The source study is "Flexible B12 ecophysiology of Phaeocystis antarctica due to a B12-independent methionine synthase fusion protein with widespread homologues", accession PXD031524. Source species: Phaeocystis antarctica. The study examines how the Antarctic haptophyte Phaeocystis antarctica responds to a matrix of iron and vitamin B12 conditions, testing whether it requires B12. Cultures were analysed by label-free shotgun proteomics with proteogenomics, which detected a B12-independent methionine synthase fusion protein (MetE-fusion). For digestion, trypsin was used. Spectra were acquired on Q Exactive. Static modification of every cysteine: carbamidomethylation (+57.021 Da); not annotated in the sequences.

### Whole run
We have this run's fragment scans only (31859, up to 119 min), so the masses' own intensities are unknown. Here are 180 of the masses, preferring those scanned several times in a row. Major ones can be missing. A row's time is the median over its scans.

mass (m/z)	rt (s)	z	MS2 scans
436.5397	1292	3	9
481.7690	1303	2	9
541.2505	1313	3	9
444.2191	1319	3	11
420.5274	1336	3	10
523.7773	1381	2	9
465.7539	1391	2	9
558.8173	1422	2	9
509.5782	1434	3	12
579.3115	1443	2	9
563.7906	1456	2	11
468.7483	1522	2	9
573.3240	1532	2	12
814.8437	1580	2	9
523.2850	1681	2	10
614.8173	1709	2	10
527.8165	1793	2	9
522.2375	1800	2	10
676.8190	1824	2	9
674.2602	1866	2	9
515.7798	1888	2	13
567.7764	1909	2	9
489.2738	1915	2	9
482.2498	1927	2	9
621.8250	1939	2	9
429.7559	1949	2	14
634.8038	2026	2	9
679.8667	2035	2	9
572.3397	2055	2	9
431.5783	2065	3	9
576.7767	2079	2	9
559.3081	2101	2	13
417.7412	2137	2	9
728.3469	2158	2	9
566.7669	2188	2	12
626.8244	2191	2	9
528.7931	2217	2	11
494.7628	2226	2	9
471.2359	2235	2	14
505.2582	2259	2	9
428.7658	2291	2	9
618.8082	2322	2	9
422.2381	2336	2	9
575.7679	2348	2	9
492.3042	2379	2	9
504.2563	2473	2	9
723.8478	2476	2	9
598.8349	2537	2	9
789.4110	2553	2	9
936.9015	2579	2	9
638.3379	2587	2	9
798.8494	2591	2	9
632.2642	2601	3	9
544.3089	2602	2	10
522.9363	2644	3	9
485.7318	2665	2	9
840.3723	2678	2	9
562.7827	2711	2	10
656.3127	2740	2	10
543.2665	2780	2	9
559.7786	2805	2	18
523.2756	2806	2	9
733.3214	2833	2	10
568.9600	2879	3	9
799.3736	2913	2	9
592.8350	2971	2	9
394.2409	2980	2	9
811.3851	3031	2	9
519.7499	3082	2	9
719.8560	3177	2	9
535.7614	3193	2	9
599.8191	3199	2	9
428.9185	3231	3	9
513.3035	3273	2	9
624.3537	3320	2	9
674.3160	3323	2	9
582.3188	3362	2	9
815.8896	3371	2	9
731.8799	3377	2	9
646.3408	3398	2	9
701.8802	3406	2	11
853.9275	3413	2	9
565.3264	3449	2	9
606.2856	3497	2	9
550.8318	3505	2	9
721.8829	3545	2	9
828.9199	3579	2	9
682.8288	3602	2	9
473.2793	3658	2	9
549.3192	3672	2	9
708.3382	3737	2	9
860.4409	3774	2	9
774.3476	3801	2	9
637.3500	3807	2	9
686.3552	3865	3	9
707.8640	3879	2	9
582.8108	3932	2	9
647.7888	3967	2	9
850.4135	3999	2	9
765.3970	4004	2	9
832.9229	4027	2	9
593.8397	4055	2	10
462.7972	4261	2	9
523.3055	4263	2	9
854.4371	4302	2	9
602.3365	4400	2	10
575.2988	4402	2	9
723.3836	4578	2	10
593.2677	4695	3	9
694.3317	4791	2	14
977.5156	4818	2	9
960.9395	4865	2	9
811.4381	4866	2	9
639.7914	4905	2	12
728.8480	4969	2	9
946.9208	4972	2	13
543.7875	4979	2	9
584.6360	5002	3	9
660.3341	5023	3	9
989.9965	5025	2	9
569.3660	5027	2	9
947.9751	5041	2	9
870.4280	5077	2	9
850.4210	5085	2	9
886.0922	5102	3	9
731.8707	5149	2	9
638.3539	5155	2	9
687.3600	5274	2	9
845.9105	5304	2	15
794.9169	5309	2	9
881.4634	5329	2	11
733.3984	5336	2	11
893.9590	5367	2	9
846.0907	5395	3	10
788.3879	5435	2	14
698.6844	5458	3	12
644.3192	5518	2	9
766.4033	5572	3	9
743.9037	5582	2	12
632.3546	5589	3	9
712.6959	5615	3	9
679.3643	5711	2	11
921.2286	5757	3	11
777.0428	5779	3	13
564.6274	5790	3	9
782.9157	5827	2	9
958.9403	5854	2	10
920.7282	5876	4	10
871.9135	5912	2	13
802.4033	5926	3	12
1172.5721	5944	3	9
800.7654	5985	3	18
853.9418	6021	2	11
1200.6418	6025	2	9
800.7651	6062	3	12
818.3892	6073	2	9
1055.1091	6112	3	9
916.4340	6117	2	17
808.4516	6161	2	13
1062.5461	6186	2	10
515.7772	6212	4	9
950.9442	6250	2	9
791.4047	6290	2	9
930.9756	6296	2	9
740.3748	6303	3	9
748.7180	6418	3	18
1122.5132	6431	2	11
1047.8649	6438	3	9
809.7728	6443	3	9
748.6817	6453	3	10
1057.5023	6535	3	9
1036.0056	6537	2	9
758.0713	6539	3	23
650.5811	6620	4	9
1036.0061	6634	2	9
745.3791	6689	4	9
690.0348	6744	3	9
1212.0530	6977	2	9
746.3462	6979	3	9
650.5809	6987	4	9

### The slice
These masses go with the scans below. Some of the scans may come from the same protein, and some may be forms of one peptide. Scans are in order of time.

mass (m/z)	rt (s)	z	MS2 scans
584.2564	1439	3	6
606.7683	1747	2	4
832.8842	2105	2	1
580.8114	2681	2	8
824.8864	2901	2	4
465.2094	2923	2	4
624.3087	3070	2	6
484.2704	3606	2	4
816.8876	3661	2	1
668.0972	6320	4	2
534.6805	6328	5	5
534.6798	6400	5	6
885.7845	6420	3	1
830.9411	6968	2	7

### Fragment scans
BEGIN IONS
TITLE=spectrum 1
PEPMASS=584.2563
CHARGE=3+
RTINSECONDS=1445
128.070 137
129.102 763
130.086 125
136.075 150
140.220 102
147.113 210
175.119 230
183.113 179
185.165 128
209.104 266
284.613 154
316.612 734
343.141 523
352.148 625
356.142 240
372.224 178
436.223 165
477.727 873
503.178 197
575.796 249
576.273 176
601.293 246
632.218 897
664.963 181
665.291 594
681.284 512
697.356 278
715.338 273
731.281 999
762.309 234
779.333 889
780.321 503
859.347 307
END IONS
Peptide: AHM[Dioxidation]MEVQINGGDM[Oxidation]AAK
Probability: 50%
Close rivals: AHMM[Dioxidation]EVQINGGDM[Oxidation]AAK, 40%
Localization is not certain.
From: Ribosomal protein L3 (PANT1444_LOCUS20510, A0A7S0NGC1)
Ion assignments for the leading candidate:
y1-H2O+	129.102
y1-NH3+	130.086
y1+	147.113
b2+	209.104
b5++	316.612
y4-CH4SO+	372.224
y4+	436.223
b4+	503.178
y7-CH4SO+	601.293
b5+	632.218
y7+	665.291
y8-CH4SO+	715.338
b6+	731.281
y8-NH3+	762.309
y8+	779.333
b7+	859.347

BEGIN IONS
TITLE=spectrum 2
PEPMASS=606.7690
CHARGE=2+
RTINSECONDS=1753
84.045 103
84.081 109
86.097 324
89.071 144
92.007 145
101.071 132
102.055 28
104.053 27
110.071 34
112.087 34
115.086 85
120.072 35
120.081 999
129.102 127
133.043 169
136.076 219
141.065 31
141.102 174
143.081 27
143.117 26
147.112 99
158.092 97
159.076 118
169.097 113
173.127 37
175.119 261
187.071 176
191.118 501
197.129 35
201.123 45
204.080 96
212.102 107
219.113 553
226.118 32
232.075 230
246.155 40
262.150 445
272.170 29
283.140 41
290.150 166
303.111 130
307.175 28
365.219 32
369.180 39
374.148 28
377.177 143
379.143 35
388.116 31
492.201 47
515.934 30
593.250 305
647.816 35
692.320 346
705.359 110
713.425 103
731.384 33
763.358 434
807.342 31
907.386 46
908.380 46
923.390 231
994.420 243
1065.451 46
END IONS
Peptide: FAACAVTDDSR
Probability: 99%
From: CobW C-terminal domain-containing protein (PANT1444_LOCUS19898, A0A7S0NEY4)
Ion assignments:
imm R-NH3	112.087
internal-AA-CO	115.086
imm F	120.081
imm C(cam)	133.043
internal-AA	143.081
y1-NH3+	158.092
internal-VT-CO	173.127
y1+	175.119
a2+	191.118
internal-VT	201.123
internal-AC-CO	204.080
b2+	219.113
internal-AC	232.075
y2+	262.150
b3+	290.150
internal-AAC	303.111
internal-AACA	374.148
y3+	377.177
y4+	492.201
y5+	593.250
y6+	692.320
y7+	763.358
y8+	923.390
y9+	994.420
y10+	1065.451

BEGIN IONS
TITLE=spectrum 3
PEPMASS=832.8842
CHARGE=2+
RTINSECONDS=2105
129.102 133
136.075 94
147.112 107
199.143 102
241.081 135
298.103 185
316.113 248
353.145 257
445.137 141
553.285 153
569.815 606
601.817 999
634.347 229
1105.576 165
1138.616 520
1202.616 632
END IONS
Peptide: EEGM[Oxidation]PPGM[Oxidation]VAPYQVK
Probability: 90%
From: CobW C-terminal domain-containing protein (PANT1444_LOCUS19898, A0A7S0NEY4)
Ion assignments:
y1-H2O+	129.102
imm Y	136.075
y1+	147.112
b2-H2O+	241.081
b3-H2O+	298.103
b3+	316.113
b4-H2O+	445.137
y10++	553.285
y11-CH4SO++	569.815
y11++	601.817
y5+	634.347
y10+	1105.576
y11-CH4SO+	1138.616
y11+	1202.616

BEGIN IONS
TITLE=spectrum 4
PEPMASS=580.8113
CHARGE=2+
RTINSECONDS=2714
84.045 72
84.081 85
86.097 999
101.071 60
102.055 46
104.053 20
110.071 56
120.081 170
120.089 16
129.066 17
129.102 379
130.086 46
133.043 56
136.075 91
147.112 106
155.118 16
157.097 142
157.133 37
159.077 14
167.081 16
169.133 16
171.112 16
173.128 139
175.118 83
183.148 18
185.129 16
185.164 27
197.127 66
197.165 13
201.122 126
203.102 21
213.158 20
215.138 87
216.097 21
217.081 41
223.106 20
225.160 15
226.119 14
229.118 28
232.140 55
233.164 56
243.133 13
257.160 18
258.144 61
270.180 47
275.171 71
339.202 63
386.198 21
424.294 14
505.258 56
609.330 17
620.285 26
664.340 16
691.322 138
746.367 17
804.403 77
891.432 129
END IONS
Peptide: GVLSIADTEQK
Probability: 99%
From: CobW C-terminal domain-containing protein (PANT1444_LOCUS19898, A0A7S0NEY4)
Ion assignments:
imm E-H2O	84.045
imm K-NH3	84.081
imm L/I	86.097
imm Q	101.071
imm E	102.055
a2+	129.102
y1-NH3+	130.086
y1+	147.112
b2+	157.097
internal-IA-CO	157.133
internal-LS-CO	173.128
internal-IA	185.129
internal-VL-CO	185.164
internal-LS	201.122
internal-VL	213.158
internal-DT	217.081
y2-H2O+	257.160
y2-NH3+	258.144
b3+	270.180
y2+	275.171
b4-H2O+	339.202
y3-H2O+	386.198
y4+	505.258
y5+	620.285
y6+	691.322
y7+	804.403
y8+	891.432

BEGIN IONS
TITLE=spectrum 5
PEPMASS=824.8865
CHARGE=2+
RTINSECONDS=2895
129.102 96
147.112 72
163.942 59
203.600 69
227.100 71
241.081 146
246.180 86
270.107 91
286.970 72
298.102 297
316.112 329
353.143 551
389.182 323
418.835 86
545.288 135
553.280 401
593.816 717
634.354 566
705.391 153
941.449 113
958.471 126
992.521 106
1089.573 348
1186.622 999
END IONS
Against scan 3, the neutral mass is about 16.00 Da lighter. Recurring here: that scan's b3+, y1+ and y5+. Shifted by that mass, divided by the ion's charge: that scan's y10+ to 1089.573, y10++ to 545.288, y11+ to 1186.622, y11++ to 593.816.
Peptide: EEGM[Oxidation]PPGMVAPYQVK
Probability: 99%
From: CobW C-terminal domain-containing protein (PANT1444_LOCUS19898, A0A7S0NEY4)
Ion assignments:
y1-H2O+	129.102
y1+	147.112
b2-H2O+	241.081
y2+	246.180
b3-H2O+	298.102
b3+	316.112
internal-PYQ	389.182
y10++	545.288
internal-PPGMVA	553.280
y11++	593.816
y5+	634.354
y6+	705.391
y9+	992.521
y10+	1089.573
y11+	1186.622

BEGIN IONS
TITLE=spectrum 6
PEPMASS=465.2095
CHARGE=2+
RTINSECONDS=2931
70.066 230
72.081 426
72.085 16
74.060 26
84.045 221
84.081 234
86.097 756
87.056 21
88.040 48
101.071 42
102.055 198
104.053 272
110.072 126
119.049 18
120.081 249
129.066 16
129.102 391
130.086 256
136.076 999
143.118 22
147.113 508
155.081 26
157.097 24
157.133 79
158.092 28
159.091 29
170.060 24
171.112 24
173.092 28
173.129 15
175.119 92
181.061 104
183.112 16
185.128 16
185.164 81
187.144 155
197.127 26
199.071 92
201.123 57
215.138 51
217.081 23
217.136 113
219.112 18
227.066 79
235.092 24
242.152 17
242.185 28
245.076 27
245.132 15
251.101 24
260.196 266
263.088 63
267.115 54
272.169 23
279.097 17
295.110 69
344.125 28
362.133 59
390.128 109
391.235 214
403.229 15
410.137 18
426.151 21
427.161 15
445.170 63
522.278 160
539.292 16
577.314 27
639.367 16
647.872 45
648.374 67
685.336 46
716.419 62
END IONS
Peptide: EDYMMLK
Probability: 98%
From: Ribosomal protein L3 (PANT1444_LOCUS20510, A0A7S0NGC1)
Ion assignments:
imm E-H2O	84.045
imm K-NH3	84.081
imm L/I	86.097
imm D	88.040
a1+	102.055
imm M	104.053
y1-H2O+	129.102
y1-NH3+	130.086
imm Y	136.076
y1+	147.113
a2+	217.081
internal-ML-CO	217.136
b2-H2O+	227.066
internal-MM-CO	235.092
y2-H2O+	242.185
b2+	245.076
internal-ML	245.132
internal-DY-CO	251.101
y2+	260.196
internal-MM	263.088
internal-YM-CO	267.115
internal-DY	279.097
internal-YM	295.110
b3-H2O+	390.128
y3+	391.235
internal-DYM	410.137
internal-YMM	426.151
y4+	522.278
y5+	685.336

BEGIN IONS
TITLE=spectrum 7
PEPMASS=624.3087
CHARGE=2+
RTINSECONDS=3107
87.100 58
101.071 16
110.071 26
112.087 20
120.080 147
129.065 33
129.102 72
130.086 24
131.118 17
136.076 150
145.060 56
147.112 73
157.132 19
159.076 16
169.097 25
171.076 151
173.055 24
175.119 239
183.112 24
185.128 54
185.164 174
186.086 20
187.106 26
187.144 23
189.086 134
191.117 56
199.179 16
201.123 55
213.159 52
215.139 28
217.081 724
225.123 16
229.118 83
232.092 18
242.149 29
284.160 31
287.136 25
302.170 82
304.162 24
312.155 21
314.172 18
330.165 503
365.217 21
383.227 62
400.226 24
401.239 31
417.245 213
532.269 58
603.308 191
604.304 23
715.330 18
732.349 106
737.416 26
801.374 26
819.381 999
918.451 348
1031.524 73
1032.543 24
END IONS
Peptide: TDLVSEADLER
Probability: 99%
From: CobW C-terminal domain-containing protein (PANT1444_LOCUS19898, A0A7S0NEY4)
Ion assignments:
imm R-NH3	112.087
internal-VS-H2O	169.097
y1+	175.119
internal-LV-CO	185.164
internal-VS	187.106
a2+	189.086
internal-DL-CO	201.123
internal-LV	213.159
b2+	217.081
internal-DL	229.118
y2-NH3+	287.136
a3+	302.170
y2+	304.162
b3-H2O+	312.155
b3+	330.165
y3+	417.245
y4+	532.269
y5+	603.308
y6-NH3+	715.330
y6+	732.349
y7-H2O+	801.374
y7+	819.381
y8+	918.451

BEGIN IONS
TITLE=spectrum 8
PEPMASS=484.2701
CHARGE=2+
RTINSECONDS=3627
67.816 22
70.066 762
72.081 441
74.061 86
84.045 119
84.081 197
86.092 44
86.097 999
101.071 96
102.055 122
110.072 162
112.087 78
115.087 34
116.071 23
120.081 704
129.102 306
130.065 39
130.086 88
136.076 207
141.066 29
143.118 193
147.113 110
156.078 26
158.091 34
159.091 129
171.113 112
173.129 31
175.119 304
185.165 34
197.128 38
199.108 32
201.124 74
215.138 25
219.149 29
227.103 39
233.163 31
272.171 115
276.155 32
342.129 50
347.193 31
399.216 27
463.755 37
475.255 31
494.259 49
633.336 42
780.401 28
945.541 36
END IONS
Peptide: no peptide assigned

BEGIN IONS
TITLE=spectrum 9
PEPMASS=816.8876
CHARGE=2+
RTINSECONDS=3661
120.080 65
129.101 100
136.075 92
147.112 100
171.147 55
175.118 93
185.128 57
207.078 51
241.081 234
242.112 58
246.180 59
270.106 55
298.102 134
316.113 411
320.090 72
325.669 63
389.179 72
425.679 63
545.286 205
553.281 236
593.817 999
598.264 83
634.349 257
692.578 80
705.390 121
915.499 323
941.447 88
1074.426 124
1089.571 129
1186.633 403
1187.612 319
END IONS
Against scan 5, the neutral mass is about 16.00 Da lighter. Recurring here: that scan's y1+, y2+, y5+, y6+, y10+, y10++, y11+ and y11++.
Peptide: EEGMPPGMVAPYQVK
Probability: 99%
From: CobW C-terminal domain-containing protein (PANT1444_LOCUS19898, A0A7S0NEY4)
Ion assignments:
y1-H2O+	129.101
imm Y	136.075
y1+	147.112
b2-H2O+	241.081
y2+	246.180
b3-H2O+	298.102
b3+	316.113
internal-PYQ	389.179
y10++	545.286
internal-PPGMVA	553.281
y11++	593.817
y5+	634.349
y6+	705.390
y10+	1089.571
y11+	1186.633

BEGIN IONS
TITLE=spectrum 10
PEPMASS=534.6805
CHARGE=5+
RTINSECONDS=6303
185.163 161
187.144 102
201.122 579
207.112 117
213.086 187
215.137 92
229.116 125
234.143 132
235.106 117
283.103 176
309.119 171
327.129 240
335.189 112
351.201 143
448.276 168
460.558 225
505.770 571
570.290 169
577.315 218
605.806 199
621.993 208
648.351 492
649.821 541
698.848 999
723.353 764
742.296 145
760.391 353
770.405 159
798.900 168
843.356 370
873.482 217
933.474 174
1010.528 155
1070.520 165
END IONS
Peptide: ETNYGLKPAVTVWAEHLNDEVKR
Probability: 90%
From: Ribosomal protein L3 (PANT1444_LOCUS20510, A0A7S0NGC1)
Ion assignments:
b2-H2O+	213.086
b3-H2O+	327.129
y8++	505.770
y9++	570.290
y10++	605.806
y16+++	621.993
y11++	698.848
y6+	760.391
y13++	798.900
y7+	873.482
y8+	1010.528

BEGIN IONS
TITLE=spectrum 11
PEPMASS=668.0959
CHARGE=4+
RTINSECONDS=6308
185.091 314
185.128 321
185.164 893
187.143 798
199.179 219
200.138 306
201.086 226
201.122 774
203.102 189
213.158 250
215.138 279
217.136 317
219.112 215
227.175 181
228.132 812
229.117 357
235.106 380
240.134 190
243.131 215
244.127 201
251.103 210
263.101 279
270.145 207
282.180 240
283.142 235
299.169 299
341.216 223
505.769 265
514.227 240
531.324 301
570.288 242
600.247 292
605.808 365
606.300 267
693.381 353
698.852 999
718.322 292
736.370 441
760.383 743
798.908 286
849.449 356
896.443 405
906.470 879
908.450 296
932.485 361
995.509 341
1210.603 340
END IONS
The same neutral mass as scan 10, in a different charge state and at about the same time. The peaks in common include scan 10's y6+, y8++, y9++, y10++, y11++ and y13++.
Peptide: ETNYGLKPAVTVWAEHLNDEVKR
Probability: 90%
From: Ribosomal protein L3 (PANT1444_LOCUS20510, A0A7S0NGC1)
Ion assignments:
a2+	203.102
y8++	505.769
y4+	531.324
y9++	570.288
y10++	605.808
y11++	698.852
y6+	760.383
y13++	798.908
y16++	932.485
y10+	1210.603

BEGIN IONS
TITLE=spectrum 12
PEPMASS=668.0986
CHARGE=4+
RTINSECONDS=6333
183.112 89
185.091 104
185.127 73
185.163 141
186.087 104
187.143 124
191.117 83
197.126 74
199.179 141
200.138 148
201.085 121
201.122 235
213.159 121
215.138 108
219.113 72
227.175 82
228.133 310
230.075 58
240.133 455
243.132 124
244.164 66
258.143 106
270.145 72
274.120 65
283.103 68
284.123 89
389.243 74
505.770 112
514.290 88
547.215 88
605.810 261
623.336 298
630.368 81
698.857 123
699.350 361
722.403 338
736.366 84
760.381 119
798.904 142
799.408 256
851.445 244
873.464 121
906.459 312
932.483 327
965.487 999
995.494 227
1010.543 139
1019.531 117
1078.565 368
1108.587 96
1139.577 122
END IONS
The same neutral mass as scan 10, at another charge. The peaks in common include scan 10's y6+, y7+, y8+, y8++, y10++, y11++ and y13++.
Peptide: ETNYGLKPAVTVWAEHLNDEVKR
Probability: 90%
From: Ribosomal protein L3 (PANT1444_LOCUS20510, A0A7S0NGC1)
Ion assignments:
y8++	505.770
y4-NH3+	514.290
b5-H2O+	547.215
y10++	605.810
y11++	698.857
y6+	760.381
y13++	798.904
y13++ isotope	799.408
y7+	873.464
y16++	932.483
y8+	1010.543
y9+	1139.577
Probably co-isolated: GSLINEVFSELK (2+, m/z 668.36): b3+ 258.143, y5+ 623.336, y6+ 722.403, y7+ 851.445, y8+ 965.487

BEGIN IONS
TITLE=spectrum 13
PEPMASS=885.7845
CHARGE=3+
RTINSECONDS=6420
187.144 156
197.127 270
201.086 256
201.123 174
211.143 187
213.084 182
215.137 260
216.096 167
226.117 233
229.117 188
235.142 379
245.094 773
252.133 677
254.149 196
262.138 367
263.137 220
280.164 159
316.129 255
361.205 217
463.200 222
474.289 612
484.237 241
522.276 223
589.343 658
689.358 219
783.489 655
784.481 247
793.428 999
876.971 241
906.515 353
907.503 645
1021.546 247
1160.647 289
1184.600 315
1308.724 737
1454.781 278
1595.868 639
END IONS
Peptide: no peptide assigned

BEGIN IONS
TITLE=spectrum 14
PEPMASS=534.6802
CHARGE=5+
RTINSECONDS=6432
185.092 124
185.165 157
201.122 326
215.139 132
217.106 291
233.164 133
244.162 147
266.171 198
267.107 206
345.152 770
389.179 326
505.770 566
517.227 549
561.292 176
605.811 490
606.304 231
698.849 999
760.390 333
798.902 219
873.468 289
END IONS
Same neutral mass as scan 12, at another charge, but 2 min later. Recurring here: scan 12's y6+, y7+, y8++, y10++, y11++ and y13++.
Peptide: ETNYGLKPAVTVWAEHLNDEVKR
Probability: 90%
From: Ribosomal protein L3 (PANT1444_LOCUS20510, A0A7S0NGC1)
Ion assignments:
internal-VT	201.122
y4++	266.171
internal-EH	267.107
y8++	505.770
y9-H2O++	561.292
y10++	605.811
y11++	698.849
y6+	760.390
y13++	798.902
y7+	873.468

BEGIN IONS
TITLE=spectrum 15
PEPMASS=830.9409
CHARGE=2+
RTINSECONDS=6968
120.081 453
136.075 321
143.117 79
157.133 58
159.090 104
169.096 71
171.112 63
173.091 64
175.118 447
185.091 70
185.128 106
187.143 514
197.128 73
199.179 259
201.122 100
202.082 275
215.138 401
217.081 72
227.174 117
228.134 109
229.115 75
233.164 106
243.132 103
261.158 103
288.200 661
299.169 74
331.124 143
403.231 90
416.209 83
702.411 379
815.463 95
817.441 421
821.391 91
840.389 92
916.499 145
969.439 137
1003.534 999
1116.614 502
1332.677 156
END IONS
Peptide: TLNSEISVDSVLDIR
Probability: 99%
From: CobW C-terminal domain-containing protein (PANT1444_LOCUS19898, A0A7S0NEY4)
Ion assignments:
y1+	175.118
a2+	187.143
b2-H2O+	197.128
internal-IS	201.122
internal-NS	202.082
b2+	215.138
internal-SE	217.081
internal-LN	228.134
internal-LD	229.115
internal-EI	243.132
y2+	288.200
internal-NSE	331.124
y3+	403.231
b4+	416.209
y6+	702.411
y7+	817.441
y8+	916.499
y9+	1003.534
y10+	1116.614
y12+	1332.677

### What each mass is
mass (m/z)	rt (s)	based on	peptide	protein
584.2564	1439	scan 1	AHM[Dioxidation]MEVQINGGDM[Oxidation]AAK (site uncertain)	Ribosomal protein L3 (A0A7S0NGC1)
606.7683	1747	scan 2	FAACAVTDDSR	CobW C-terminal domain-containing protein (A0A7S0NEY4)
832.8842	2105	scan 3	EEGM[Oxidation]PPGM[Oxidation]VAPYQVK	CobW C-terminal domain-containing protein (A0A7S0NEY4)
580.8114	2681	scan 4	GVLSIADTEQK	CobW C-terminal domain-containing protein (A0A7S0NEY4)
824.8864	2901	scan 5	EEGM[Oxidation]PPGMVAPYQVK	CobW C-terminal domain-containing protein (A0A7S0NEY4)
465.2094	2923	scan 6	EDYMMLK	Ribosomal protein L3 (A0A7S0NGC1)
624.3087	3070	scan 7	TDLVSEADLER	CobW C-terminal domain-containing protein (A0A7S0NEY4)
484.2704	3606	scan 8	unknown	-
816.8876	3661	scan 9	EEGMPPGMVAPYQVK	CobW C-terminal domain-containing protein (A0A7S0NEY4)
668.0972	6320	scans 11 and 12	ETNYGLKPAVTVWAEHLNDEVKR	Ribosomal protein L3 (A0A7S0NGC1)
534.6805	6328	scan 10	ETNYGLKPAVTVWAEHLNDEVKR	Ribosomal protein L3 (A0A7S0NGC1)
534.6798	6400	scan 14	ETNYGLKPAVTVWAEHLNDEVKR	Ribosomal protein L3 (A0A7S0NGC1)
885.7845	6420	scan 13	unknown	-
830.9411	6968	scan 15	TLNSEISVDSVLDIR	CobW C-terminal domain-containing protein (A0A7S0NEY4)

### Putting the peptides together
- Scans 1, 6, 10, 11, 12 and 14: 3 peptides of Ribosomal protein L3 (PANT1444_LOCUS20510, A0A7S0NGC1). These scans cover residues 94-116, 176-191 and 319-325 of its 389 residues.
- Scans 2, 3, 4, 5, 7, 9 and 15: 5 peptides of CobW C-terminal domain-containing protein (PANT1444_LOCUS19898, A0A7S0NEY4). These scans cover residues 31-41, 58-72, 135-145, 189-199 and 234-248 of its 268 residues.